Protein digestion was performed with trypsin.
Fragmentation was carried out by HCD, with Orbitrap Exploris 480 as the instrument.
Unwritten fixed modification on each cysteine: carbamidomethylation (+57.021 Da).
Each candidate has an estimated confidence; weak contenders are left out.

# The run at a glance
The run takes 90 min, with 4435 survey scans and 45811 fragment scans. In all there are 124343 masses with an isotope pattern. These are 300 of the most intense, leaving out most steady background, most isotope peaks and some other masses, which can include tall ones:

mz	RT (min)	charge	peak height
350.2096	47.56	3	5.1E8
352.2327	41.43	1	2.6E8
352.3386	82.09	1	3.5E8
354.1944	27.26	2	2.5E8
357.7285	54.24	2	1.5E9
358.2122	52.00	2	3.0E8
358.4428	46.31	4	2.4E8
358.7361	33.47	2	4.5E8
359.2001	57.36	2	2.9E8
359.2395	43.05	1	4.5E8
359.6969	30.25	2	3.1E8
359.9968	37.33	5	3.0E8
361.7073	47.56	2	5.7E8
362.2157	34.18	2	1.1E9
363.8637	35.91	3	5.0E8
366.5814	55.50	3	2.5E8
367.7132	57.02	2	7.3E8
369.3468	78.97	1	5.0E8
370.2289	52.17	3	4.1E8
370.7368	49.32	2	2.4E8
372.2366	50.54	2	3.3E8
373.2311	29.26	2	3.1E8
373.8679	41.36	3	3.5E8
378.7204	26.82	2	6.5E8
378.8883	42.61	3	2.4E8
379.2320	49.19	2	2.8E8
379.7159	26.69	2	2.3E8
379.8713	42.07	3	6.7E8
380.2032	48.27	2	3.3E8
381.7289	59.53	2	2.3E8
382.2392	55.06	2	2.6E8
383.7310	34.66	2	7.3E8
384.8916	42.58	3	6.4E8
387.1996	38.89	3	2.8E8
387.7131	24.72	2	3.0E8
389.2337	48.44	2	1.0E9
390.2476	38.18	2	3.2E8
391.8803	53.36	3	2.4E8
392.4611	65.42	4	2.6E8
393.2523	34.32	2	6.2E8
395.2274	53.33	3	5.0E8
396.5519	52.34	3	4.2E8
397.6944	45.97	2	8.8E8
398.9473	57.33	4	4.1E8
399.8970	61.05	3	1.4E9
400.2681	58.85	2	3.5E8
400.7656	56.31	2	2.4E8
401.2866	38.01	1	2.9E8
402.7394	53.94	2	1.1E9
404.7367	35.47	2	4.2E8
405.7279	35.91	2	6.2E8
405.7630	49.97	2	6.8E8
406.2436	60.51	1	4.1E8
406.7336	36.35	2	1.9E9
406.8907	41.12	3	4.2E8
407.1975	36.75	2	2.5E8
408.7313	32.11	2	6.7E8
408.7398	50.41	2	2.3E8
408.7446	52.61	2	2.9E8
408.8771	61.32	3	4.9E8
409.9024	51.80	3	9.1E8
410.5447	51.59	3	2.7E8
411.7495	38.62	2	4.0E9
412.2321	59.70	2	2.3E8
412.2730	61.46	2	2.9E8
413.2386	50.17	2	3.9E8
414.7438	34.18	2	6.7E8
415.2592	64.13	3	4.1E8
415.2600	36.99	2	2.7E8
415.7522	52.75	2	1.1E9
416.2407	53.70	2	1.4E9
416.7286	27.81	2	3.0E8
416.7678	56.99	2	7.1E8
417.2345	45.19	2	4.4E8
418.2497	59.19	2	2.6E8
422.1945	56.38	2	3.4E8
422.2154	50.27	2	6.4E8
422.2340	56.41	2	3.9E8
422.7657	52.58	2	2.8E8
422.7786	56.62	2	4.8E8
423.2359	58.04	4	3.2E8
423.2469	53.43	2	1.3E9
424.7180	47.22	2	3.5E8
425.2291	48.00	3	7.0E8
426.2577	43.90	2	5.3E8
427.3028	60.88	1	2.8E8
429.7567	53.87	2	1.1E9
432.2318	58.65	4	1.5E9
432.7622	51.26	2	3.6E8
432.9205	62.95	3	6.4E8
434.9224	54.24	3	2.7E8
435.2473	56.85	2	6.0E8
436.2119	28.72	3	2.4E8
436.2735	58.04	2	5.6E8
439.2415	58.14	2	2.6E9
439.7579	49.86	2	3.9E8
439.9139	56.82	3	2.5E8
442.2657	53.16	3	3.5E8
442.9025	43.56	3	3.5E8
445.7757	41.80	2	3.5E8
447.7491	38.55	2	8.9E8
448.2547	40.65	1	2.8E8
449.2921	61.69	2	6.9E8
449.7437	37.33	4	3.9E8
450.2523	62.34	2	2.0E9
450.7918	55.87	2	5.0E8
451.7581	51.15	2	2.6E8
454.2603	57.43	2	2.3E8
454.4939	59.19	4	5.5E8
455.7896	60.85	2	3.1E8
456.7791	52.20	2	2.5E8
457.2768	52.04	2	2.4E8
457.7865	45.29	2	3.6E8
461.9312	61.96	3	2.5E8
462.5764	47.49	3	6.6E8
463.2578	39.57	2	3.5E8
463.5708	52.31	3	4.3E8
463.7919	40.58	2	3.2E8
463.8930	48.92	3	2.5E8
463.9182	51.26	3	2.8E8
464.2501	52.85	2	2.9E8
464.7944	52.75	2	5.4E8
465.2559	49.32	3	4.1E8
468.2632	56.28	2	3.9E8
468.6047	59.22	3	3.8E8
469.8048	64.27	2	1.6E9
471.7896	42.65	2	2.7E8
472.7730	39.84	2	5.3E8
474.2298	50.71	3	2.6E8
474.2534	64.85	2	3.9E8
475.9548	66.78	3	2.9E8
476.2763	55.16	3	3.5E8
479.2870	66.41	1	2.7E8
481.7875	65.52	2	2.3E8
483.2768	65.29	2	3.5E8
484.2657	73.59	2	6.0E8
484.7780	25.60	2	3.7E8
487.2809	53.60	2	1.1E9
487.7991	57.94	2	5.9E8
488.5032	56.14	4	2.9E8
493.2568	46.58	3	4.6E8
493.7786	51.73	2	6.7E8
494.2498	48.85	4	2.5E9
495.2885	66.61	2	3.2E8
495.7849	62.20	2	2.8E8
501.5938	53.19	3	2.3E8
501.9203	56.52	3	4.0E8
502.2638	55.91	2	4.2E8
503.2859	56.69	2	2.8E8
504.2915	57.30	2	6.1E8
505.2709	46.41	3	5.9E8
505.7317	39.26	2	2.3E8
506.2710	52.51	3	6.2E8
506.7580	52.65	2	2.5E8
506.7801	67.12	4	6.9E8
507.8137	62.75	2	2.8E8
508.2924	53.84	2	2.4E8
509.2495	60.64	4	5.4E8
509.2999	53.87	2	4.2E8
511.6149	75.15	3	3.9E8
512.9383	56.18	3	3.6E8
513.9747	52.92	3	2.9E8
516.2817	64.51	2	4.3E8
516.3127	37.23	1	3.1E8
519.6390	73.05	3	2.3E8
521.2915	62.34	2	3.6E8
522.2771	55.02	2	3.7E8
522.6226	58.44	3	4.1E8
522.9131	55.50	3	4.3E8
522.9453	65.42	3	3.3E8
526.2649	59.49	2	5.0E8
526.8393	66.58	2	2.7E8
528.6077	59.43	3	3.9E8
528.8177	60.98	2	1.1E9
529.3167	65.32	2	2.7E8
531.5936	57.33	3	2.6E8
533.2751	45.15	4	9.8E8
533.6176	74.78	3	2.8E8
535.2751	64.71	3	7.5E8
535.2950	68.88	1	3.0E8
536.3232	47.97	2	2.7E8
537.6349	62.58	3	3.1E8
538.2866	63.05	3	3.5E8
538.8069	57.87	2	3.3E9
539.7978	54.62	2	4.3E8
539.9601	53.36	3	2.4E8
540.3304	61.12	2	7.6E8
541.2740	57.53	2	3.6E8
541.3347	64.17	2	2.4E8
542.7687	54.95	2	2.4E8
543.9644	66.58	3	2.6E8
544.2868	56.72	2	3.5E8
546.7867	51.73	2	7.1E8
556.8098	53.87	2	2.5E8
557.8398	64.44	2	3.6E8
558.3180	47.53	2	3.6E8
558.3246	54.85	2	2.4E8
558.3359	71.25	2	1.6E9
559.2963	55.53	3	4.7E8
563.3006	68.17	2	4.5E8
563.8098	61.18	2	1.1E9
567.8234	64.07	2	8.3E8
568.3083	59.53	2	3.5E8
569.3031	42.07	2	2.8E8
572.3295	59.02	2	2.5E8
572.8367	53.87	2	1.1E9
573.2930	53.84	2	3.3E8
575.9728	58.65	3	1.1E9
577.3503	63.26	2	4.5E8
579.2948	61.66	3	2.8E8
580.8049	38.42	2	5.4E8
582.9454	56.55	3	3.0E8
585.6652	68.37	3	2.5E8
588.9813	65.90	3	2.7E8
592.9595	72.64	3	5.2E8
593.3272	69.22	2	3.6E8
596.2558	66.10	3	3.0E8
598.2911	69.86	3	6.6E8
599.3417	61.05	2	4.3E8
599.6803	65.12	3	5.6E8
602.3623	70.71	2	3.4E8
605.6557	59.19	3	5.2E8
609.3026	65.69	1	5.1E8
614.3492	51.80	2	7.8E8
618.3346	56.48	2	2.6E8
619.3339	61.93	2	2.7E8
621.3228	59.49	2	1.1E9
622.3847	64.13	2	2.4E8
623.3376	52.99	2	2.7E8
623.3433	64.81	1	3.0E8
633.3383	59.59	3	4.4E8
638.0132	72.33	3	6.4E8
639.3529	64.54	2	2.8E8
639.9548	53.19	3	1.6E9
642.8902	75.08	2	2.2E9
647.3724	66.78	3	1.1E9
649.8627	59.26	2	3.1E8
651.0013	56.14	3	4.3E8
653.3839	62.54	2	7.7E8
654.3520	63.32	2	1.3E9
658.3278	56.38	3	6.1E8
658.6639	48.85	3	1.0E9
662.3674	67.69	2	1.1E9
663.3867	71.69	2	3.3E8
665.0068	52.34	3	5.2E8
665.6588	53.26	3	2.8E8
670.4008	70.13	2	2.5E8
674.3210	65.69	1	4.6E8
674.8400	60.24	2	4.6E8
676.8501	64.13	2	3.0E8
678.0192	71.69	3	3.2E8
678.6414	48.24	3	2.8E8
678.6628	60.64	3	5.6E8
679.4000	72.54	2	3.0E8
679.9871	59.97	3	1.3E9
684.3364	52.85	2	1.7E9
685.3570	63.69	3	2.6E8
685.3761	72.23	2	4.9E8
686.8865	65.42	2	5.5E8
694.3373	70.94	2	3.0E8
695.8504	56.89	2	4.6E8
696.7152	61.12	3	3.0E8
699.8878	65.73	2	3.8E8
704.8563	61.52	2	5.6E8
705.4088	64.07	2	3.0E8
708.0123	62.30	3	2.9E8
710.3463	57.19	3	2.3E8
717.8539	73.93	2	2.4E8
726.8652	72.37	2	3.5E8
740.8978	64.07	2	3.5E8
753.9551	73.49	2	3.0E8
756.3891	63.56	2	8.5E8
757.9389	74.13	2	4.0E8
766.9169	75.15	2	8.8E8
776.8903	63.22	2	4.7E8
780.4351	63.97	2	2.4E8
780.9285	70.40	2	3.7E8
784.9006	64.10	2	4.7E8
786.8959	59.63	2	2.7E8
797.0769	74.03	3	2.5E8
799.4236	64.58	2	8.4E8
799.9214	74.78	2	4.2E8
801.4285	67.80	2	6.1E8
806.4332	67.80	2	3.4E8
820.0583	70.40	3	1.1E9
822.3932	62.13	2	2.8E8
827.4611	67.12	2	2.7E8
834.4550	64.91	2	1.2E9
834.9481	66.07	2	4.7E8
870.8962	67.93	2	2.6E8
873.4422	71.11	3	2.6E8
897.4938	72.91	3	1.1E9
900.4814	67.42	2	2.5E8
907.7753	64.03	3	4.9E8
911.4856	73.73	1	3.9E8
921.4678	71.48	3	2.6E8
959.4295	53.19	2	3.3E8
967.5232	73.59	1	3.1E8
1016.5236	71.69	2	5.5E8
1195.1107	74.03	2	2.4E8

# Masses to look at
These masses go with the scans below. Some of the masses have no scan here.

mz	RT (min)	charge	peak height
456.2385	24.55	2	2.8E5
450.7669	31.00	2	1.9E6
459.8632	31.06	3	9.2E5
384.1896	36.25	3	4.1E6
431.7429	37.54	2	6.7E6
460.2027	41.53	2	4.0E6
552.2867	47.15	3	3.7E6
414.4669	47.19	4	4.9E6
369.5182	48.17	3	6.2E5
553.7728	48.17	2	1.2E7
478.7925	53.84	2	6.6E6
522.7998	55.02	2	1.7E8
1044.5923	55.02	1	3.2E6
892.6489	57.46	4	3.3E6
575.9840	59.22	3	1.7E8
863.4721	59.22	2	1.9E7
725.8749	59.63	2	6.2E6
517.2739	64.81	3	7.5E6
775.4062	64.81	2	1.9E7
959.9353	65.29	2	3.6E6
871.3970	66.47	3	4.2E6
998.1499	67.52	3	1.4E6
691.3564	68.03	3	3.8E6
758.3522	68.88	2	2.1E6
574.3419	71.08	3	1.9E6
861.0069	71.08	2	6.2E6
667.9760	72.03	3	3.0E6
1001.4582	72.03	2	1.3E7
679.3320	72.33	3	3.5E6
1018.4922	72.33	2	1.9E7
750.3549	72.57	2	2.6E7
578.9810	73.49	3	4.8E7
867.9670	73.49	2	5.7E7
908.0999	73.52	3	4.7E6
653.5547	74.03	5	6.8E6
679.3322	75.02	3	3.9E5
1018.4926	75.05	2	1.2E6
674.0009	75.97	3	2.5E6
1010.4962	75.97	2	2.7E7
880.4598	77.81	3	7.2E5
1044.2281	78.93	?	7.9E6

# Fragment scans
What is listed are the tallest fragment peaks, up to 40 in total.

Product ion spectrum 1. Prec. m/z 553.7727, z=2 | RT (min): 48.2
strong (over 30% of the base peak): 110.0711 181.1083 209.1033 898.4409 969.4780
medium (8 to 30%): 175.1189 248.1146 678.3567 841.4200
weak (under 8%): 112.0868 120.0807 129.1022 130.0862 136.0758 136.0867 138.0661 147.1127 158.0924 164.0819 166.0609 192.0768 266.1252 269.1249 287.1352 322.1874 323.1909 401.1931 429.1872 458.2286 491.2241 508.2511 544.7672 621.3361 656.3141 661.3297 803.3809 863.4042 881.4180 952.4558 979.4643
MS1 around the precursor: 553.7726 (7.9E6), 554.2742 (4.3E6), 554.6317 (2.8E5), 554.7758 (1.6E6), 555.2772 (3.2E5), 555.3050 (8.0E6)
Potential peptides:
#1 HAGYGLGFER - 99%
Matched peaks:
y(1): 175.1189
y(4): 508.2511
y(5): 621.3361
y(6): 678.3567
y(7): 841.4200
y(8): 898.4409
y(9): 969.4780
b(2): 209.1033
b(3): 266.1252
b(4): 429.1872
b(7): 656.3141
b(8): 803.3809
y(1)-NH3: 158.0924
y(2)-NH3: 287.1352
y(4)-NH3: 491.2241
y(6)-NH3: 661.3297
y(8)-NH3: 881.4180
y(9)-NH3: 952.4558
b(3)-H2O: 248.1146
a(2): 181.1083
a(4): 401.1931
precursor-H2O++: 544.7672
imm. H: 110.0711
imm. R-NH3: 112.0868
imm. F: 120.0807
imm. Y: 136.0758

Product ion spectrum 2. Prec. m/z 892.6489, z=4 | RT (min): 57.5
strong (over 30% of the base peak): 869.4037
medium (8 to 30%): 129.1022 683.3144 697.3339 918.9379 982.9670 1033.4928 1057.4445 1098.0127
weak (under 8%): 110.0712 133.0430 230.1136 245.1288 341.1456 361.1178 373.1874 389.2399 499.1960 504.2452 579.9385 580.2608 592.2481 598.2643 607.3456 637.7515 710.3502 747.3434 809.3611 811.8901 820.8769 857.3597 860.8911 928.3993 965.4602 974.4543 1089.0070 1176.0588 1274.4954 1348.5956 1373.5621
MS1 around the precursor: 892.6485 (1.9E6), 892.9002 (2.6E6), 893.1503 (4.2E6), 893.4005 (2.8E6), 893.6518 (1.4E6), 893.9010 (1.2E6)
Potential peptides:
#1 EMHTVVCAECGVETQVPFQPTSDRPVYCRD - 99%
Matched peaks:
y(6): 809.3611
y(7): 965.4602
y(11)++: 683.3144
y(12)++: 747.3434
y(13)++: 820.8769
y(14)++: 869.4037
y(14)+++: 579.9385
y(15)++: 918.9379
y(16)++: 982.9670
y(17)++: 1033.4928
y(18)++: 1098.0127
y(20)++: 1176.0588
b(4): 499.1960
b(5): 598.2643
b(6): 697.3339
b(7): 857.3597
b(8): 928.3993
b(9): 1057.4445
b(11): 1274.4954
b(11)++: 637.7515
b(12): 1373.5621
y(11)-NH3: 1348.5956
y(14)-NH3++: 860.8911
y(16)-NH3++: 974.4543
y(18)-H2O++: 1089.0070
internal-TQ: 230.1136
internal-PF: 245.1288
internal-CAE: 361.1178
internal-PFQ: 373.1874
imm. H: 110.0712
imm. C(cam): 133.0430

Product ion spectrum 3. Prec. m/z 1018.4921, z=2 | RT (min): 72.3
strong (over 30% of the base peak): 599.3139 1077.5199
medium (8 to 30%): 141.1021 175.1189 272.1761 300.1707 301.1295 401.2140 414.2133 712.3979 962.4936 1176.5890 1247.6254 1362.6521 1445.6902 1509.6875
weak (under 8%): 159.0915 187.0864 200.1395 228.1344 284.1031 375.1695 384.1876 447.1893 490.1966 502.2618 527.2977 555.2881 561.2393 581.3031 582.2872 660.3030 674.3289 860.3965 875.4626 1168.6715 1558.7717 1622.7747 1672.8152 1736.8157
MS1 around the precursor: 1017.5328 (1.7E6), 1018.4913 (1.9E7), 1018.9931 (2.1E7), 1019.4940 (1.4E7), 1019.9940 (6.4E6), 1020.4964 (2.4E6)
Potential peptides:
#1 IWNLM[Oxidation]DAVDSYIPTPER - 99%
Matched peaks:
y(1): 175.1189
y(3): 401.2140
y(4): 502.2618
y(5): 599.3139
y(6): 712.3979
y(7): 875.4626
y(8): 962.4936
y(9): 1077.5199
y(10): 1176.5890
y(11): 1247.6254
y(12): 1362.6521
y(13): 1509.6875
y(14): 1622.7747
y(15): 1736.8157
b(2): 300.1707
b(3): 414.2133
b(4): 527.2977
b(5): 674.3289
b(7): 860.3965
y(3)-NH3: 384.1876
y(5)-H2O: 581.3031
y(5)-NH3: 582.2872
y(13)-CH4SO: 1445.6902
y(14)-CH4SO: 1558.7717
y(15)-CH4SO: 1672.8152
a(2): 272.1761
internal-NL-CO: 200.1395
internal-NL: 228.1344
internal-WN: 301.1295
internal-NLM[Oxidation]: 375.1695
internal-LM[Oxidation]DA: 447.1893
internal-NLM[Oxidation]D: 490.1966
imm. W: 159.0915

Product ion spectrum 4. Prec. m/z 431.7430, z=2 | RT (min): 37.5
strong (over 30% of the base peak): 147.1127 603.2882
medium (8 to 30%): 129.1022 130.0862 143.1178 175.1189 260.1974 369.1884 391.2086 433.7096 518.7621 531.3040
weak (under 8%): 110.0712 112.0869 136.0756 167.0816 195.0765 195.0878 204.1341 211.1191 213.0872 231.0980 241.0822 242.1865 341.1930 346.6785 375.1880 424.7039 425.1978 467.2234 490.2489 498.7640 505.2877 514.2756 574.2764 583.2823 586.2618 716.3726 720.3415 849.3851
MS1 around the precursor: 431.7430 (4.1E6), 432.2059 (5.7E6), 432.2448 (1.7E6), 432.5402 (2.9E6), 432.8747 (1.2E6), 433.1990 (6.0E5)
Potential peptides:
#1 RAYPDIK - 80%
#2 another sequence or form - 20%
Matched peaks:
y(1): 147.1127
y(2): 260.1974
b(3): 391.2086
b(5): 603.2882
b(6): 716.3726
y(1)-H2O: 129.1022
y(1)-NH3: 130.0862
y(2)-H2O: 242.1865
b(2)-NH3: 211.1191
b(5)-NH3: 586.2618
internal-PD: 213.0872
imm. R-NH3: 112.0869
imm. Y: 136.0756

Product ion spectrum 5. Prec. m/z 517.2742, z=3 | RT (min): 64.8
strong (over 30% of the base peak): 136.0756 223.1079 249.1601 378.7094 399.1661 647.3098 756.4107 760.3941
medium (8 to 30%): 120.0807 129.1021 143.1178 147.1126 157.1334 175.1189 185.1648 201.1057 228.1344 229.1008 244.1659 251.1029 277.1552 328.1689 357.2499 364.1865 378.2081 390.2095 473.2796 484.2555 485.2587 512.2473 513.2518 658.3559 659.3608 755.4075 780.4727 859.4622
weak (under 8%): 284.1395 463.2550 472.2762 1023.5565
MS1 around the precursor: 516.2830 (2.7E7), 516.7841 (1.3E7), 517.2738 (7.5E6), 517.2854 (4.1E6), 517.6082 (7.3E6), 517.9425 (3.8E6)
Potential peptides:
#1 SYLVPMVIEQTNR - 99%
Matched peaks:
y(1): 175.1189
y(3): 390.2095
y(5): 647.3098
y(6): 760.3941
y(7): 859.4622
b(2): 251.1029
b(3): 364.1865
b(4): 463.2550
a(2): 223.1079
internal-VPM: 328.1689
imm. Y: 136.0756

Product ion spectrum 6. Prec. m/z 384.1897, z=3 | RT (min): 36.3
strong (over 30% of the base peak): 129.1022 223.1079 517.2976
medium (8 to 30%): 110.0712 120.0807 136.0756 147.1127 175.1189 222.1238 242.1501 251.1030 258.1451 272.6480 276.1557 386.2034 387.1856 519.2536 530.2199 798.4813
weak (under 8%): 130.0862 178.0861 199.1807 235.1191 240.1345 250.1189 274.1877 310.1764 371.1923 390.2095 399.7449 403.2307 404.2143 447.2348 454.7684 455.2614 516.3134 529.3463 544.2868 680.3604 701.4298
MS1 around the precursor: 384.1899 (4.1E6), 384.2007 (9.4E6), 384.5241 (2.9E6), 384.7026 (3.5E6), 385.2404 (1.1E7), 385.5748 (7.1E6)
Potential peptides:
#1 DKFTDPHYK - 80%
#2 another sequence or form - 20%
Matched peaks:
y(1): 147.1127
y(2): 310.1764
y(3): 447.2348
y(4): 544.2868
y(4)++: 272.6480
y(1)-H2O: 129.1022
y(1)-NH3: 130.0862
imm. H: 110.0712
imm. F: 120.0807
imm. Y: 136.0756

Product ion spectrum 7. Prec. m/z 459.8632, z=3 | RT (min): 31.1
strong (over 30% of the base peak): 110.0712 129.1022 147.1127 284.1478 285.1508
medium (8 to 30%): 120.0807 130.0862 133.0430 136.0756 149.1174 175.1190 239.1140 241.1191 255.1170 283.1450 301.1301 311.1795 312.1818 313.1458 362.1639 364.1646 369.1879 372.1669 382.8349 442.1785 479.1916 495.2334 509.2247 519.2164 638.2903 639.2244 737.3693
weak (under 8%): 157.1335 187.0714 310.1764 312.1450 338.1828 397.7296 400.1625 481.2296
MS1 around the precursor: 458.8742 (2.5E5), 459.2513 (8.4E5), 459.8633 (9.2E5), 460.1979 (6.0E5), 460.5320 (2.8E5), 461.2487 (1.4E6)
Potential peptides:
#1 THVEGNVCDGCK isolated at M+2 - 99%
Matched peaks:
y(1): 147.1127
y(3): 364.1646
y(4): 479.1916
y(5): 639.2244
b(2): 239.1140
b(3): 338.1828
b(6): 638.2903
b(7)++: 369.1879
y(1)-H2O: 129.1022
y(1)-NH3: 130.0862
imm. H: 110.0712
imm. C(cam): 133.0430

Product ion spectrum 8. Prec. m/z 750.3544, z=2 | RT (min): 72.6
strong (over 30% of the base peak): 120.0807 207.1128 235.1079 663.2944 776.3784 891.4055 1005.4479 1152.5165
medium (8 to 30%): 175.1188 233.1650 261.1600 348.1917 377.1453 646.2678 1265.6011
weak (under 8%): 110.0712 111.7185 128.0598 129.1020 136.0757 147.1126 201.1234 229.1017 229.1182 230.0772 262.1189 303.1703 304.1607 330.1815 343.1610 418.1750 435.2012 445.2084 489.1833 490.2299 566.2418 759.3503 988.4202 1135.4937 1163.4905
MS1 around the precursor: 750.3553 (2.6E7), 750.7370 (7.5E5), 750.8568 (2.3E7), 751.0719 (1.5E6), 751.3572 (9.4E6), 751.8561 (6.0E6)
Potential peptides:
#1 SFLFNDLPMMER - 99%
Matched peaks:
y(1): 175.1188
y(2): 304.1607
y(3): 435.2012
y(4): 566.2418
y(5): 663.2944
y(6): 776.3784
y(7): 891.4055
y(8): 1005.4479
y(9): 1152.5165
y(10): 1265.6011
b(2): 235.1079
b(3): 348.1917
y(3)-NH3: 418.1750
y(5)-NH3: 646.2678
y(6)-NH3: 759.3503
y(8)-NH3: 988.4202
y(9)-NH3: 1135.4937
b(3)-H2O: 330.1815
a(2): 207.1128
internal-DL-CO: 201.1234
internal-PM: 229.1017
internal-DL: 229.1182
internal-ND: 230.0772
internal-FL-CO: 233.1650
internal-FL: 261.1600
internal-FN: 262.1189
internal-NDL: 343.1610
internal-FND: 377.1453
internal-PMME: 489.1833
internal-LFND: 490.2299
imm. F: 120.0807

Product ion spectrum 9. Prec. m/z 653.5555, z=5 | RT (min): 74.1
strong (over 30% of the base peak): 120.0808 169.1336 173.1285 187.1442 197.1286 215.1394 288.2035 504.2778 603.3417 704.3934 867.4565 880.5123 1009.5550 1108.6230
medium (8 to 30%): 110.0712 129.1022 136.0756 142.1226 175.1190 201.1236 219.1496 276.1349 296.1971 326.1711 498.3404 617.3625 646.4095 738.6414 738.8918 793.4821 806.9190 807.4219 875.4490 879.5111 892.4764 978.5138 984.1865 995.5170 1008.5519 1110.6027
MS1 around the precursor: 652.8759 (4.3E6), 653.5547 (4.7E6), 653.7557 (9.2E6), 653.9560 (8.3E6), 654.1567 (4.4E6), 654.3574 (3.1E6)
Potential peptides:
#1 ITVFQNQTLKDLLHFLNDKQYSLSEIR - 90%
Matched peaks:
y(1): 175.1190
y(2): 288.2035
y(4): 504.2778
y(5): 617.3625
y(6): 704.3934
y(7): 867.4565
y(8): 995.5170
y(13)++: 806.9190
y(14)++: 875.4490
y(22)+++: 892.4764
y(24)+++: 984.1865
b(2): 215.1394
b(2)-H2O: 197.1286
b(3)-H2O: 296.1971
a(2): 187.1442
internal-TV-CO: 173.1285
internal-TV: 201.1236
internal-FQ: 276.1349
imm. H: 110.0712
imm. F: 120.0808
imm. Y: 136.0756
y(13)++ isotope: 807.4219

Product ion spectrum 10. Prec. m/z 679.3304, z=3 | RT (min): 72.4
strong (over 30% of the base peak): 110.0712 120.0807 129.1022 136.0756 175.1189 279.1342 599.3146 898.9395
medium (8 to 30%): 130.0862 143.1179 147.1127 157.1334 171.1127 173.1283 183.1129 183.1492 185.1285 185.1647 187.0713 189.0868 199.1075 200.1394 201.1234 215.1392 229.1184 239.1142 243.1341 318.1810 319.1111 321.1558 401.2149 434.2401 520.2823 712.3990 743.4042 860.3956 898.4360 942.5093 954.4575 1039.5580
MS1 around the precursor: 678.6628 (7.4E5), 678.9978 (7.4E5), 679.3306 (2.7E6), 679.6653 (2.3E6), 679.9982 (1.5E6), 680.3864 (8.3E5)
The same neutral mass as scan 3, at another charge and at about the same time. Shared peaks include scan 3's b(7), y(1), y(3), y(5) and y(6).
Potential peptides:
#1 IWNLM[Oxidation]DAVDSYIPTPER - 90%
Matched peaks:
y(1): 175.1189
y(3): 401.2149
y(5): 599.3146
y(6): 712.3990
b(7): 860.3956
imm. Y: 136.0756

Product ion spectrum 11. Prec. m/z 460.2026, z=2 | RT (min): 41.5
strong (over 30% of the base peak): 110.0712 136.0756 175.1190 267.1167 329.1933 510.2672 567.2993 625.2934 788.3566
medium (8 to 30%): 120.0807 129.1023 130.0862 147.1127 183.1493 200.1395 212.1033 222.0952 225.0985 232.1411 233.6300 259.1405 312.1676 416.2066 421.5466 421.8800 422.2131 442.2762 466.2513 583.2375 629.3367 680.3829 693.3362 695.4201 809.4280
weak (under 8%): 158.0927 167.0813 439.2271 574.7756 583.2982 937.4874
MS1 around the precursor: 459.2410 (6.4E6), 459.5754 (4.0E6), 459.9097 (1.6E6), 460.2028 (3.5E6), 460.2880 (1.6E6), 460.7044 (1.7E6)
Potential peptides:
#1 MYDAYTR - 99%
Matched peaks:
y(1): 175.1190
y(3): 439.2271
y(4): 510.2672
y(5): 625.2934
y(6): 788.3566
y(1)-NH3: 158.0927
y(2)-NH3: 259.1405
a(2): 267.1167
imm. Y: 136.0756
Probable co-eluting peptide: LPNNQELTHPGR (3+, m/z 459.24): y(2) 232.1411, y(3) 329.1933, y(4) 466.2513, y(5) 567.2993, y(6) 680.3829, y(7) 809.4280, y(8) 937.4874

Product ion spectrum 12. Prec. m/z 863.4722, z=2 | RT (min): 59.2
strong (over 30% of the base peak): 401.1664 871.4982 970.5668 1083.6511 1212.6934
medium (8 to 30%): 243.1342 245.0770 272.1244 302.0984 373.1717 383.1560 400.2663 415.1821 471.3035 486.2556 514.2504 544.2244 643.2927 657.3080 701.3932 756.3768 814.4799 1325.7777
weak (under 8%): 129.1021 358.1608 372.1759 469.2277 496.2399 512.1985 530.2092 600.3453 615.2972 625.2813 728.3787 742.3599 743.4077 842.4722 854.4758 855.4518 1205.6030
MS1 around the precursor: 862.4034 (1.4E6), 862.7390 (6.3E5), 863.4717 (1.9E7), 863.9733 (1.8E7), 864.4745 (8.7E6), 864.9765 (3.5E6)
Potential peptides:
#1 VGDEIEIVGLTEAPRK - 99%
Matched peaks:
y(3): 400.2663
y(4): 471.3035
y(5): 600.3453
y(6): 701.3932
y(7): 814.4799
y(8): 871.4982
y(9): 970.5668
y(10): 1083.6511
y(11): 1212.6934
y(12): 1325.7777
b(3): 272.1244
b(4): 401.1664
b(5): 514.2504
b(6): 643.2927
b(7): 756.3768
b(8): 855.4518
b(4)-H2O: 383.1560
b(5)-H2O: 496.2399
b(6)-H2O: 625.2813
a(2): 129.1021
a(4): 373.1717
a(5): 486.2556
a(6): 615.2972
a(7): 728.3787
internal-EI: 243.1342
internal-DE: 245.0770
internal-GDE: 302.0984
internal-DEI: 358.1608
internal-EIE: 372.1759
internal-GDEI: 415.1821

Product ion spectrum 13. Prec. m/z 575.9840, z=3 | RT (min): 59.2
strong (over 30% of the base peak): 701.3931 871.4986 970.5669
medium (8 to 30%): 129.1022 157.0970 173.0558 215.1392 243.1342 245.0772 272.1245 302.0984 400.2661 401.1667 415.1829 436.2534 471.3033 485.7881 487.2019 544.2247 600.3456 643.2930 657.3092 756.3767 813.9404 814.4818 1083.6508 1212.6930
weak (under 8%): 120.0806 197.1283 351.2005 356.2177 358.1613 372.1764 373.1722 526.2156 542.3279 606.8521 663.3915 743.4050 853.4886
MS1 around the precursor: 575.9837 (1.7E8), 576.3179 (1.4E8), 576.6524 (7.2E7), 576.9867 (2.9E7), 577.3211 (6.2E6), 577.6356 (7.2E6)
Same neutral mass as scan 12, in a different charge state and at about the same time. Shared peaks include that scan's y(4), y(5), y(6), y(7), y(8), y(9), y(10) and y(11).
Potential peptides:
#1 VGDEIEIVGLTEAPRK - 99%
Matched peaks:
y(3): 400.2661
y(4): 471.3033
y(5): 600.3456
y(6): 701.3931
y(6)++: 351.2005
y(7): 814.4818
y(8): 871.4986
y(8)++: 436.2534
y(9): 970.5669
y(9)++: 485.7881
y(10): 1083.6508
y(10)++: 542.3279
y(11): 1212.6930
y(11)++: 606.8521
y(12)++: 663.3915
y(15)++: 813.9404
b(2): 157.0970
b(3): 272.1245
b(4): 401.1667
b(6): 643.2930
b(7): 756.3767
y(8)-H2O: 853.4886
a(2): 129.1022
a(4): 373.1722
internal-GD: 173.0558
internal-LT-H2O: 197.1283
internal-LT: 215.1392
internal-EI: 243.1342
internal-DE: 245.0772
internal-GDE: 302.0984
internal-IEI: 356.2177
internal-DEI: 358.1613
internal-EIE: 372.1764
internal-GDEI: 415.1829
internal-DEIE: 487.2019

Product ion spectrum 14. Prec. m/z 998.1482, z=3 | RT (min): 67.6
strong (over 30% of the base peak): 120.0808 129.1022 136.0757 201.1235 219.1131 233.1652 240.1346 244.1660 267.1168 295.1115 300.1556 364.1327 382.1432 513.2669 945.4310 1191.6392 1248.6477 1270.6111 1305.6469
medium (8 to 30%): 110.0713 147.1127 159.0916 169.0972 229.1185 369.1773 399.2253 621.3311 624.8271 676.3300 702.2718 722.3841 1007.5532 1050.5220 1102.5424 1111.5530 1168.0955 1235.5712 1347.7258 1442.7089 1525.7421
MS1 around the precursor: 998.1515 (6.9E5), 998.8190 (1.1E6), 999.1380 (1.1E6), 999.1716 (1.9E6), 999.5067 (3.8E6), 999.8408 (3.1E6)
Potential peptides:
#1 EVASLTGEALHLPAWAEGSQGPDYPGDPK - 90%
Matched peaks:
y(1): 147.1127
y(2): 244.1660
y(5): 513.2669
y(6): 676.3300
y(9): 945.4310
b(2): 229.1185
b(3): 300.1556
y(1)-H2O: 129.1022
b(4)-H2O: 369.1773
a(2): 201.1235
imm. H: 110.0713
imm. Y: 136.0757
imm. W: 159.0916

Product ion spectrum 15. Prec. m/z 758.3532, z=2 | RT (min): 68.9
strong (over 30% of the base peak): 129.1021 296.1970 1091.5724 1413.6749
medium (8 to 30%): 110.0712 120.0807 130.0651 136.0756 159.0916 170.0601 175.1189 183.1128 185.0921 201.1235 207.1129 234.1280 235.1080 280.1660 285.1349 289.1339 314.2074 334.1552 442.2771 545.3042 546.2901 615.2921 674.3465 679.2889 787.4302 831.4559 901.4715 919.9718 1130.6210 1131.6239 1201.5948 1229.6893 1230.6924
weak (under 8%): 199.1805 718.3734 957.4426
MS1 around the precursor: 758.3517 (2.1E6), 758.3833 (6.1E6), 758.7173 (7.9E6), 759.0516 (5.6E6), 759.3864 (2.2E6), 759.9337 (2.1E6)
Potential peptides:
#1 SFLFNDLPM[Oxidation]MER - 25%
#2 SFLFNDLPMM[Oxidation]ER - 20%
#3 another sequence or form - 55%
The doubt is over which residue is modified.
Matched peaks under the best match:
y(1): 175.1189
y(5): 679.2889
b(2): 235.1080
y(5)-CH4SO: 615.2921
y(8)-CH4SO: 957.4426
a(2): 207.1129
imm. F: 120.0807

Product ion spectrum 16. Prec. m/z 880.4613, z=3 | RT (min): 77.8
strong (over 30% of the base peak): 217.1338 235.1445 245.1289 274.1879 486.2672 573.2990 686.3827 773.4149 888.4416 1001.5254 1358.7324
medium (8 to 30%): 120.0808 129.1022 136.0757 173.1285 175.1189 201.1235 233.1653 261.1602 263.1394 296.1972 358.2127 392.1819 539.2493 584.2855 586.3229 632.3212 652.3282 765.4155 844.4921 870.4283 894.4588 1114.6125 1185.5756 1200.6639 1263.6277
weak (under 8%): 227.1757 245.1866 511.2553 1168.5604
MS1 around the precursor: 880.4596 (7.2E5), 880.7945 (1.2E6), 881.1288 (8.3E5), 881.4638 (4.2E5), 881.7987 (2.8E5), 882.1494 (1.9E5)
Potential peptides:
#1 YVEFILENTTAPFLLDSISPDVR - 99%
Matched peaks:
y(1): 175.1189
y(2): 274.1879
y(4): 486.2672
y(5): 573.2990
y(6): 686.3827
y(7): 773.4149
y(8): 888.4416
y(9): 1001.5254
y(10): 1114.6125
y(12): 1358.7324
b(2): 263.1394
b(3): 392.1819
b(4): 539.2493
b(5): 652.3282
b(6): 765.4155
b(7): 894.4588
y(8)-H2O: 870.4283
b(2)-H2O: 245.1289
b(11)-H2O: 1263.6277
a(2): 235.1445
a(4): 511.2553
internal-SI-CO: 173.1285
internal-SI: 201.1235
internal-IL: 227.1757
internal-FI-CO: 233.1653
internal-FI: 261.1602
internal-PFL: 358.2127
internal-PFLLD: 586.3229
imm. F: 120.0808
imm. Y: 136.0757

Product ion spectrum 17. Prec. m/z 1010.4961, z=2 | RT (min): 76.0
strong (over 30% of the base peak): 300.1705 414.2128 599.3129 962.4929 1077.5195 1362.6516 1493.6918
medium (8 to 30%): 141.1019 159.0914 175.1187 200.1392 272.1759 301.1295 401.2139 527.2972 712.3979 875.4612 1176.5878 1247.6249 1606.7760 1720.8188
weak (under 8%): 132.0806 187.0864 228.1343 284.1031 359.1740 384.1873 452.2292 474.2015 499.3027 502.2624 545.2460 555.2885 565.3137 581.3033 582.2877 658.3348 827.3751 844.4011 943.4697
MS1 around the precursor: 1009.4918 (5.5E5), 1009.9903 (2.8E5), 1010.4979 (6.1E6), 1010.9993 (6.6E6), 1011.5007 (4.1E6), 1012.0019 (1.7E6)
Against scan 10, the neutral mass is about 15.99 Da lighter. Shared peaks include scan 10's y(1), y(3), y(5) and y(6). Shifted by that mass: scan 10's b(7) to 844.4011.
Potential peptides:
#1 IWNLMDAVDSYIPTPER - 99%
Matched peaks:
y(1): 175.1187
y(3): 401.2139
y(4): 502.2624
y(5): 599.3129
y(6): 712.3979
y(7): 875.4612
y(8): 962.4929
y(9): 1077.5195
y(10): 1176.5878
y(11): 1247.6249
y(12): 1362.6516
y(13): 1493.6918
y(14): 1606.7760
y(15): 1720.8188
b(2): 300.1705
b(3): 414.2128
b(4): 527.2972
b(5): 658.3348
b(7): 844.4011
b(8): 943.4697
y(3)-NH3: 384.1873
y(5)-H2O: 581.3033
y(5)-NH3: 582.2877
b(7)-NH3: 827.3751
a(2): 272.1759
a(4): 499.3027
internal-NL-CO: 200.1392
internal-NL: 228.1343
internal-WN: 301.1295
internal-NLM: 359.1740
internal-NLMD: 474.2015
imm. W: 159.0914

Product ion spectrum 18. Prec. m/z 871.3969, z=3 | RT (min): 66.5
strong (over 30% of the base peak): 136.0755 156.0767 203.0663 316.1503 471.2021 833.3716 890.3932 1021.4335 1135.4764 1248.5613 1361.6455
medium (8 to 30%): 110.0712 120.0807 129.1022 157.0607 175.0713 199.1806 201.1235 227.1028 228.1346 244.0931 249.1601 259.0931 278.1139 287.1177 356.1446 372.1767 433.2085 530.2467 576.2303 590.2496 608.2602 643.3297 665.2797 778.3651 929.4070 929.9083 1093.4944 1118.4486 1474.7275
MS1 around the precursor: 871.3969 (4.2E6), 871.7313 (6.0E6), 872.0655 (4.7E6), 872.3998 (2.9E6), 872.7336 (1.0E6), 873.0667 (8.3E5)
Potential peptides:
#1 SDLYNEGTEELLLNMGPQHPSMH - 99%
Matched peaks:
y(1): 156.0767
y(2): 287.1177
y(4): 471.2021
y(5): 608.2602
y(7): 833.3716
y(8): 890.3932
y(9): 1021.4335
y(10): 1135.4764
y(11): 1248.5613
y(12): 1361.6455
y(13): 1474.7275
b(2): 203.0663
b(3): 316.1503
y(5)-H2O: 590.2496
y(10)-NH3: 1118.4486
b(5)-NH3: 576.2303
a(2): 175.0713
internal-LN: 228.1346
internal-NE: 244.0931
internal-EE: 259.0931
internal-YN: 278.1139
internal-EEL: 372.1767
imm. H: 110.0712
imm. Y: 136.0755

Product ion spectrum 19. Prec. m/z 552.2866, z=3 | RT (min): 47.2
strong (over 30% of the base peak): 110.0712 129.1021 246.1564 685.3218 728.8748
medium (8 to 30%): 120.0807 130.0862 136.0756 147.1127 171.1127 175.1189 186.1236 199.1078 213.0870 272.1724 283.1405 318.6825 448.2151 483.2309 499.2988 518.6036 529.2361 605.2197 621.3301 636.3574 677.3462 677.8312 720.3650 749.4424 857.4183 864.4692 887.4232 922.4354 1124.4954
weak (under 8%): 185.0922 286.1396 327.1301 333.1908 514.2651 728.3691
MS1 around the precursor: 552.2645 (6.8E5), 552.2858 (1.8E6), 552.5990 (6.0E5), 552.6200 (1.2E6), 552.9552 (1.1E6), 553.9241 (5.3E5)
Potential peptides:
#1 TPSQTLANLTHCRR - 90%
Matched peaks:
y(1): 175.1189
y(8)++: 514.2651
y(10)++: 621.3301
y(12)++: 728.8748
y(13)+++: 518.6036
b(2): 199.1078
b(3): 286.1396
y(12)-NH3++: 720.3650
a(2): 171.1127
imm. H: 110.0712

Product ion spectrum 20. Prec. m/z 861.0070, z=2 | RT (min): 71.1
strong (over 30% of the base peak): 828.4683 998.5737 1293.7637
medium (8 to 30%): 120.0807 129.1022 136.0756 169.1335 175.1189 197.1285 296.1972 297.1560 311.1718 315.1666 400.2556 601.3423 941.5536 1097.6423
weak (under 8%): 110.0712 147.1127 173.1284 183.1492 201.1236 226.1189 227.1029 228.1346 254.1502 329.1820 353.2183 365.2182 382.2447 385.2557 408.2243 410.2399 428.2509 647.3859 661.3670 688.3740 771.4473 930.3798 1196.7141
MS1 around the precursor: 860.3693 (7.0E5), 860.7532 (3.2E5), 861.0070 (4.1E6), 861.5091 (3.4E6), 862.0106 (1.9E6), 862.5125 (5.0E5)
Potential peptides:
#1 AGVSLPVVGIGGIGAANLR - 99%
Matched peaks:
y(1): 175.1189
y(6): 601.3423
y(8): 771.4473
y(9): 828.4683
y(10): 941.5536
y(11): 998.5737
y(12): 1097.6423
y(13): 1196.7141
y(14): 1293.7637
y(14)++: 647.3859
b(3): 228.1346
b(4): 315.1666
b(5): 428.2509
b(4)-H2O: 297.1560
b(5)-H2O: 410.2399
a(5): 400.2556
internal-PV-CO: 169.1335
internal-SL-CO: 173.1284
internal-PV: 197.1285
internal-SL: 201.1236
internal-PVV: 296.1972
internal-PVVG: 353.2183

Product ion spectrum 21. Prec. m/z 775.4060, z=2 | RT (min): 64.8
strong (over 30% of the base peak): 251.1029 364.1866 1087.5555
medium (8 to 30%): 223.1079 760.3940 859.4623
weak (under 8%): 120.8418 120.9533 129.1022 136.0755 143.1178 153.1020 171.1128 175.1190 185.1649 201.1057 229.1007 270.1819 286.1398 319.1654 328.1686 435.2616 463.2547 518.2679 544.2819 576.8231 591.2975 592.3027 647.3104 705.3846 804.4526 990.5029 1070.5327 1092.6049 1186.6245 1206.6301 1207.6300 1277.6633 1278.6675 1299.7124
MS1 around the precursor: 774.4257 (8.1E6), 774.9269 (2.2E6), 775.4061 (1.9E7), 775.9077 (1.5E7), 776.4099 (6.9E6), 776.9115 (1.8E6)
The same neutral mass as scan 5, at another charge and at about the same time. The peaks in common include that scan's b(2), b(3), b(4), y(1), y(5), y(6) and y(7).
Potential peptides:
#1 SYLVPMVIEQTNR - 99%
Matched peaks:
y(1): 175.1190
y(4): 518.2679
y(5): 647.3104
y(6): 760.3940
y(7): 859.4623
y(8): 990.5029
y(9): 1087.5555
y(9)++: 544.2819
y(10): 1186.6245
y(11): 1299.7124
b(2): 251.1029
b(3): 364.1866
b(4): 463.2547
y(9)-NH3: 1070.5327
a(2): 223.1079
a(4): 435.2616
internal-PM-CO: 201.1057
internal-PM: 229.1007
internal-VPM: 328.1686
imm. Y: 136.0755

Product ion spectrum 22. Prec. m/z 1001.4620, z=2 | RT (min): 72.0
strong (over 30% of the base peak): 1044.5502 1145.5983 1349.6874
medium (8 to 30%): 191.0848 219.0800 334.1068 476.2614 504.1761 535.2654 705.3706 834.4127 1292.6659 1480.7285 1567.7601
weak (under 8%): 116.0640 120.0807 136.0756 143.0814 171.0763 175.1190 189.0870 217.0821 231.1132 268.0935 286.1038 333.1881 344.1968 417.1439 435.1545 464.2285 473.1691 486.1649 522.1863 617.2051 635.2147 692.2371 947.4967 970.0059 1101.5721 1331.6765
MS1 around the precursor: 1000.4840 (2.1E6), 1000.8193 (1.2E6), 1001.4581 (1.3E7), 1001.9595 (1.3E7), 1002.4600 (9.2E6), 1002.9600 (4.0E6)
Potential peptides:
#1 SMDTSMGFTPLEGLAMGTR - 99%
Matched peaks:
y(1): 175.1190
y(3): 333.1881
y(4): 464.2285
y(5): 535.2654
y(7): 705.3706
y(8): 834.4127
y(9): 947.4967
y(10): 1044.5502
y(11): 1145.5983
y(12): 1292.6659
y(13): 1349.6874
y(14): 1480.7285
y(15): 1567.7601
b(2): 219.0800
b(3): 334.1068
b(4): 435.1545
b(5): 522.1863
y(13)-H2O: 1331.6765
b(4)-H2O: 417.1439
b(5)-H2O: 504.1761
b(6)-H2O: 635.2147
b(7)-H2O: 692.2371
a(2): 191.0848
internal-TS-H2O: 171.0763
internal-TS: 189.0870
internal-DT: 217.0821
imm. F: 120.0807

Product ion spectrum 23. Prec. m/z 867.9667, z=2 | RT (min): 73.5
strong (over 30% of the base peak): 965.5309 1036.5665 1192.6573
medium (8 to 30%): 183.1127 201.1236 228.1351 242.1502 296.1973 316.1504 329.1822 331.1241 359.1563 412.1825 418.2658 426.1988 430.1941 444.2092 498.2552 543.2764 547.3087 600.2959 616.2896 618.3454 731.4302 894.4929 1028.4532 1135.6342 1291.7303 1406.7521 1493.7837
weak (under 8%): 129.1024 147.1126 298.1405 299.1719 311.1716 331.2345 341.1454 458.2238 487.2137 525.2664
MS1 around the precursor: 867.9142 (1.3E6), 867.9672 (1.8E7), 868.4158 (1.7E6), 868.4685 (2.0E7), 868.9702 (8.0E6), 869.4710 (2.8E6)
Potential peptides:
#1 GAISDVGVAAYLAESALK - 99%
Matched peaks:
y(1): 147.1126
y(3): 331.2345
y(4): 418.2658
y(5): 547.3087
y(6): 618.3454
y(7): 731.4302
y(8): 894.4929
y(9): 965.5309
y(10): 1036.5665
y(11): 1135.6342
y(12): 1192.6573
y(13): 1291.7303
y(14): 1406.7521
y(15): 1493.7837
b(3): 242.1502
b(4): 329.1822
b(5): 444.2092
b(6): 543.2764
b(7): 600.2959
y(1)-H2O: 129.1024
b(4)-H2O: 311.1716
b(5)-H2O: 426.1988
b(6)-H2O: 525.2664
internal-IS-H2O: 183.1127
internal-IS: 201.1236
internal-GVA: 228.1351
internal-ISD-H2O: 298.1405
internal-GVAA: 299.1719
internal-ISD: 316.1504
internal-SDVG: 359.1563

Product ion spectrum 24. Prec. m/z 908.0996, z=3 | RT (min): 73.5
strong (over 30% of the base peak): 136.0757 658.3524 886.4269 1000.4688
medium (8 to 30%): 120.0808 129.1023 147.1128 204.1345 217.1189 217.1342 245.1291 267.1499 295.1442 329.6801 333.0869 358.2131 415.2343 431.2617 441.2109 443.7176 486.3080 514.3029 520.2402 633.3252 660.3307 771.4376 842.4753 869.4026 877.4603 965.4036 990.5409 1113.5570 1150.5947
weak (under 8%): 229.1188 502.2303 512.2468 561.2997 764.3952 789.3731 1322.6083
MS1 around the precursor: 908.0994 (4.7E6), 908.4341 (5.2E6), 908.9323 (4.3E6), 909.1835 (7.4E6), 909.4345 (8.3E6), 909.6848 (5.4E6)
Potential peptides:
#1 GVPFLPTYSAIGCDMLNPENDNLGK - 90%
Matched peaks:
y(1): 147.1128
y(2): 204.1345
y(4): 431.2617
y(6): 660.3307
y(7): 789.3731
y(8): 886.4269
y(8)++: 443.7176
y(9): 1000.4688
y(10): 1113.5570
b(5): 514.3029
y(8)-NH3: 869.4026
a(2): 129.1023
a(5): 486.3080
internal-PF-CO: 217.1342
internal-PF: 245.1291
internal-GCD: 333.0869
internal-PFL: 358.2131
internal-PTYSA: 520.2402
internal-PTYSAI: 633.3252
imm. F: 120.0808
imm. Y: 136.0757

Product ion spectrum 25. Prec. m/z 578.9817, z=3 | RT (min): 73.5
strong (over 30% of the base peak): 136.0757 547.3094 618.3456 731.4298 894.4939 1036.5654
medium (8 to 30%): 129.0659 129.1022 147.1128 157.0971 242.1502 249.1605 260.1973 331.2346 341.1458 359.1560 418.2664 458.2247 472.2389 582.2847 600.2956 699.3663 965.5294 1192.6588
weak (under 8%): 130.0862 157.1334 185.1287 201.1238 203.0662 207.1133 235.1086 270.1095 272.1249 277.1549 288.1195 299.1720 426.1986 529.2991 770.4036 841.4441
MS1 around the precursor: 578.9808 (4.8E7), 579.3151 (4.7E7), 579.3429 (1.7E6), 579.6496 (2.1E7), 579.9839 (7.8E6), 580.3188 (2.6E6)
Same neutral mass as scan 23, in a different charge state and at about the same time. Recurring here: scan 23's y(4), y(5), y(6), y(7), y(8), y(9), y(10) and y(12).
Potential peptides:
#1 GAISDVGVAAYLAESALK - 99%
Matched peaks:
y(1): 147.1128
y(2): 260.1973
y(3): 331.2346
y(4): 418.2664
y(5): 547.3094
y(6): 618.3456
y(7): 731.4298
y(8): 894.4939
y(9): 965.5294
y(10): 1036.5654
y(12): 1192.6588
b(2): 129.0659
b(3): 242.1502
b(7): 600.2956
b(8): 699.3663
b(9): 770.4036
b(10): 841.4441
y(1)-H2O: 129.1022
y(1)-NH3: 130.0862
y(4)-NH3++: 201.1238
y(5)-H2O: 529.2991
b(5)-H2O: 426.1986
b(7)-H2O: 582.2847
internal-VG: 157.0971
internal-AI-CO: 157.1334
internal-AI: 185.1287
internal-SD: 203.0662
internal-AY-CO: 207.1133
internal-AY: 235.1086
internal-YL-CO: 249.1605
internal-AES-H2O: 270.1095
internal-DVG: 272.1249
internal-YL: 277.1549
internal-AES: 288.1195
internal-GVAA: 299.1720
internal-SDVG: 359.1560
imm. Y: 136.0757

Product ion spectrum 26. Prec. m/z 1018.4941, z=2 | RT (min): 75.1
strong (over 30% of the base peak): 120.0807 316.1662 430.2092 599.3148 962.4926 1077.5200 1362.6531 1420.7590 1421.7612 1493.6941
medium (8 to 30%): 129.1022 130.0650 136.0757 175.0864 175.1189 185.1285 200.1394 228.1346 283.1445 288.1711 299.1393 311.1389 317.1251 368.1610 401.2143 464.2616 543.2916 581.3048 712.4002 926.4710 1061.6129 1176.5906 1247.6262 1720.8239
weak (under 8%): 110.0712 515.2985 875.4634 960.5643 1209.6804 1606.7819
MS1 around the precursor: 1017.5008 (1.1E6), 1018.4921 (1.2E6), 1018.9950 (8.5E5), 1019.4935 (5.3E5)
The same precursor as scan 3, but 3 min later. A modification may sit on another residue here, which would move the fragments between the two sites. Recurring here: scan 3's y(5), y(6), y(7), y(8), y(9), y(10), y(11) and y(12).
Potential peptides:
#1 IW[Oxidation]NLMDAVDSYIPTPER - 99%
Matched peaks:
y(1): 175.1189
y(3): 401.2143
y(5): 599.3148
y(6): 712.4002
y(7): 875.4634
y(8): 962.4926
y(9): 1077.5200
y(10): 1176.5906
y(11): 1247.6262
y(12): 1362.6531
y(13): 1493.6941
y(14): 1606.7819
y(15): 1720.8239
b(2): 316.1662
b(3): 430.2092
b(4): 543.2916
y(5)-H2O: 581.3048
a(2): 288.1711
a(4): 515.2985
internal-NL-CO: 200.1394
internal-NL: 228.1346
internal-W[Oxidation]N: 317.1251
imm. Y: 136.0757

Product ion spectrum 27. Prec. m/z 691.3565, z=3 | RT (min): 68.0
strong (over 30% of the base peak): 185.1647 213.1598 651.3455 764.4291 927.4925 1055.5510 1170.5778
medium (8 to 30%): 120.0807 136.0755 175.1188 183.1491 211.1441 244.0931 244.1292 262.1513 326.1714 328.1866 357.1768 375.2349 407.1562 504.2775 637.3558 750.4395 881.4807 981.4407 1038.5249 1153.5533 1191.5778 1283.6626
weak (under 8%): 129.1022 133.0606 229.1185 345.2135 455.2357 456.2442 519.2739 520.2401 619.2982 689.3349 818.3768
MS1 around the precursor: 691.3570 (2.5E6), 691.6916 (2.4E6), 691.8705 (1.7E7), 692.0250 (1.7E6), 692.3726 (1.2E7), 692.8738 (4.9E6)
Potential peptides:
#1 LPTPEVIMPIYEAYHGNK - 90%
Matched peaks:
y(4): 455.2357
y(6): 689.3349
y(7): 818.3768
y(8): 981.4407
y(10): 1191.5778
b(2): 211.1441
b(6): 637.3558
b(7): 750.4395
b(8): 881.4807
y(1)-H2O: 129.1022
y(2)-NH3: 244.1292
a(2): 183.1491
imm. Y: 136.0755
Probable co-eluting peptide: VLDQYIFELSR (2+, m/z 691.87): y(1) 175.1188, b(2) 213.1598, y(2) 262.1513, b(3) 328.1866, y(3) 375.2349, b(4) 456.2442, y(4) 504.2775, y(5) 651.3455, y(6) 764.4291, y(7) 927.4925, y(8) 1055.5510, y(9) 1170.5778, y(10) 1283.6626

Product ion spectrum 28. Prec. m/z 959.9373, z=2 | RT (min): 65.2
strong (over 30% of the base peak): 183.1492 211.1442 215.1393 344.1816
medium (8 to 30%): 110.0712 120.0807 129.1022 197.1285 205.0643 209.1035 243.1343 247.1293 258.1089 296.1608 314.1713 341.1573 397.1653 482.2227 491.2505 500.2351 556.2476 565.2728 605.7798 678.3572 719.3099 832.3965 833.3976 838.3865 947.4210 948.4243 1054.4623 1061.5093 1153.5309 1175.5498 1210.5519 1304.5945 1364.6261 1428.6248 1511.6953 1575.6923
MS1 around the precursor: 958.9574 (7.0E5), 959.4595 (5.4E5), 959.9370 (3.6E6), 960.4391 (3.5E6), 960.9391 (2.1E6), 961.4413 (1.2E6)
Potential peptides:
#1 HAGAEVICTDVGM[Oxidation]AFPLD - 99%
Matched peaks:
y(2): 247.1293
y(3): 344.1816
y(4): 491.2505
b(2): 209.1035
b(6): 565.2728
b(7): 678.3572
b(8): 838.3865
b(10): 1054.4623
b(11): 1153.5309
b(12): 1210.5519
b(12)++: 605.7798
b(14): 1428.6248
b(15): 1575.6923
b(14)-CH4SO: 1364.6261
b(15)-CH4SO: 1511.6953
internal-PL-CO: 183.1492
internal-GM[Oxidation]: 205.0643
internal-PL: 211.1442
internal-GAE: 258.1089
imm. H: 110.0712
imm. F: 120.0807

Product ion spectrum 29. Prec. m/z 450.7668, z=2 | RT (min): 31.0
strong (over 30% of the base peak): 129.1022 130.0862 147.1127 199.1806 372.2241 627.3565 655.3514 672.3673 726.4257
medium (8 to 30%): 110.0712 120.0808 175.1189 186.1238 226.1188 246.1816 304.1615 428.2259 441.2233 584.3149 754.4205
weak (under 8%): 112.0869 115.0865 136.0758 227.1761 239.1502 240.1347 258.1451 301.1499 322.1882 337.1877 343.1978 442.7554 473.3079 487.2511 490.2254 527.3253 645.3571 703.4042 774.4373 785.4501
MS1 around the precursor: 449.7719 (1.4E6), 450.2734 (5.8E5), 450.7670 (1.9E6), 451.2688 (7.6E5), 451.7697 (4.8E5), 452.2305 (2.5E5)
Potential peptides:
#1 VRGDVGAVK - 99%
Matched peaks:
y(1): 147.1127
y(2): 246.1816
y(5): 473.3079
y(7): 645.3571
b(4): 428.2259
b(6): 584.3149
b(7): 655.3514
b(8): 754.4205
y(1)-H2O: 129.1022
y(1)-NH3: 130.0862
b(2)-NH3: 239.1502
a(7): 627.3565
a(8): 726.4257
imm. R-NH3: 112.0869

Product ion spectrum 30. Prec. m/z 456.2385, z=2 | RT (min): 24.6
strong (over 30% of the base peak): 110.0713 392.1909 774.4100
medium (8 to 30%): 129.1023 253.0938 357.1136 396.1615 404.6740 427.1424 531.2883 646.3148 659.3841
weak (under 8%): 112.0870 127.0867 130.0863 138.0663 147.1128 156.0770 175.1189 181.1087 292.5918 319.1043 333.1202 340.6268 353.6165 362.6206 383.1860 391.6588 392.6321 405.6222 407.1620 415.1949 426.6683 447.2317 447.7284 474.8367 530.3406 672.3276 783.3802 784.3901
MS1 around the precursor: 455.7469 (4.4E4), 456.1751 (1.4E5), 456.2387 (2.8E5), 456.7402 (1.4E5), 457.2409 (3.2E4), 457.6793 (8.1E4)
Potential peptides:
#1 HDENIRK - 98%
Matched peaks:
y(1): 147.1128
y(4): 530.3406
y(5): 659.3841
y(6): 774.4100
b(2): 253.0938
b(6)++: 383.1860
y(1)-H2O: 129.1023
y(1)-NH3: 130.0863
precursor-H2O++: 447.2317
precursor-NH3++: 447.7284
imm. H: 110.0713
imm. R-NH3: 112.0870

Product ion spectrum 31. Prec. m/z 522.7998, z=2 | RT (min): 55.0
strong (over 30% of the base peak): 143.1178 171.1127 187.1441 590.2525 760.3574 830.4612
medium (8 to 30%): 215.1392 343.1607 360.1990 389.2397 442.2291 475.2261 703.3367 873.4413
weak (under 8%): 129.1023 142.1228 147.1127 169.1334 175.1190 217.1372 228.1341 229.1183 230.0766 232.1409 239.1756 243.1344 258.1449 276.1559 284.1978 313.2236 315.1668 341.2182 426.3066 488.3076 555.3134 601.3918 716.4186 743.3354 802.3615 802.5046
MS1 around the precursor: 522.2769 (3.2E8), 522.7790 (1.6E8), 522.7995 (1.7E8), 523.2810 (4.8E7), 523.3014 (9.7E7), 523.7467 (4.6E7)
Potential peptides:
#1 TINDLVLEK - 99%
Matched peaks:
y(1): 147.1127
y(2): 276.1559
y(3): 389.2397
y(4): 488.3076
y(5): 601.3918
y(6): 716.4186
y(7): 830.4612
b(2): 215.1392
y(1)-H2O: 129.1023
y(2)-H2O: 258.1449
a(2): 187.1441
internal-IND: 343.1607
internal-NDLV: 442.2291
Probable co-eluting peptide: GLLGIDDQGR (2+, m/z 522.28): b(2) 171.1127, y(1) 175.1190, y(2) 232.1409, b(3) 284.1978, b(4) 341.2182, y(3) 360.1990, y(4) 475.2261, y(5) 590.2525, y(6) 703.3367, y(7) 760.3574, y(8) 873.4413

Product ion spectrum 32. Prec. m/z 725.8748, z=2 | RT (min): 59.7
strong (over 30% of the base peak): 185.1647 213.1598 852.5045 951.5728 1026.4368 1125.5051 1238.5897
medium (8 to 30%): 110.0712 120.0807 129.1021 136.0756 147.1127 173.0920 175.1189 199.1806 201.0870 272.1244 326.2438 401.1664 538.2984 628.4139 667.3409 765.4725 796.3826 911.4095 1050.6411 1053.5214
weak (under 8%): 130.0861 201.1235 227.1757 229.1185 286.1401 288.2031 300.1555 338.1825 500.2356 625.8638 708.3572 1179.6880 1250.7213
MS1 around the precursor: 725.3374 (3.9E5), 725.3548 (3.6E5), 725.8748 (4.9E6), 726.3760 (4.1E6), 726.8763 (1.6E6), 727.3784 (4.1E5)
Potential peptides:
#1 VLLVDDEESIYR - 99%
Matched peaks:
y(1): 175.1189
y(2): 338.1825
y(4): 538.2984
y(5): 667.3409
y(6): 796.3826
y(7): 911.4095
y(8): 1026.4368
y(9): 1125.5051
y(10): 1238.5897
b(2): 213.1598
b(3): 326.2438
a(2): 185.1647
internal-LL-CO: 199.1806
internal-SI: 201.1235
internal-LL: 227.1757
imm. Y: 136.0756

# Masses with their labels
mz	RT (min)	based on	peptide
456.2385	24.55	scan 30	HDENIRK
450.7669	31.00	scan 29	VRGDVGAVK
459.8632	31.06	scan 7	THVEGNVCDGCK isolated at M+2
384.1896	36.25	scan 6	DKFTDPHYK (uncertain)
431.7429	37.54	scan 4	RAYPDIK (uncertain)
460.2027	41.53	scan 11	MYDAYTR
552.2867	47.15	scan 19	TPSQTLANLTHCRR
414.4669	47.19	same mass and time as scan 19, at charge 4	TPSQTLANLTHCRR
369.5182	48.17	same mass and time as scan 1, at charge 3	HAGYGLGFER
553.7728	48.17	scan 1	HAGYGLGFER
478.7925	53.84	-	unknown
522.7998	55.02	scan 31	TINDLVLEK
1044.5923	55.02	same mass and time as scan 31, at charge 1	TINDLVLEK
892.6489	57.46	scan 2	EMHTVVCAECGVETQVPFQPTSDRPVYCRD
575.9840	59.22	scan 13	VGDEIEIVGLTEAPRK
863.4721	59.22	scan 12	VGDEIEIVGLTEAPRK
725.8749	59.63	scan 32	VLLVDDEESIYR
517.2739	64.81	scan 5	SYLVPMVIEQTNR
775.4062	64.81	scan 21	SYLVPMVIEQTNR
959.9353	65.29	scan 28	HAGAEVICTDVGM[Oxidation]AFPLD
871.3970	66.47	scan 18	SDLYNEGTEELLLNMGPQHPSMH
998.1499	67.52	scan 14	EVASLTGEALHLPAWAEGSQGPDYPGDPK
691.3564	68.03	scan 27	LPTPEVIMPIYEAYHGNK
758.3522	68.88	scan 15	SFLFNDLPM[Oxidation]MER (only a guess)
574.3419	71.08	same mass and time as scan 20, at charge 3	AGVSLPVVGIGGIGAANLR
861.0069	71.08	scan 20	AGVSLPVVGIGGIGAANLR
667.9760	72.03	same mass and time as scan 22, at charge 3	SMDTSMGFTPLEGLAMGTR
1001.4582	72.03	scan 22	SMDTSMGFTPLEGLAMGTR
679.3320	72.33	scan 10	IWNLM[Oxidation]DAVDSYIPTPER
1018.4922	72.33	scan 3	IWNLM[Oxidation]DAVDSYIPTPER
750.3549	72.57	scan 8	SFLFNDLPMMER
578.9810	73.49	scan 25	GAISDVGVAAYLAESALK
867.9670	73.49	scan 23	GAISDVGVAAYLAESALK
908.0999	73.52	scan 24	GVPFLPTYSAIGCDMLNPENDNLGK
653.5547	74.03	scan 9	ITVFQNQTLKDLLHFLNDKQYSLSEIR
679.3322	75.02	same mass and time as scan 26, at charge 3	IW[Oxidation]NLMDAVDSYIPTPER
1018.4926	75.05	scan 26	IW[Oxidation]NLMDAVDSYIPTPER
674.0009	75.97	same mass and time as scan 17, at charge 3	IWNLMDAVDSYIPTPER
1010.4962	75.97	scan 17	IWNLMDAVDSYIPTPER
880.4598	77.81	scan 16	YVEFILENTTAPFLLDSISPDVR
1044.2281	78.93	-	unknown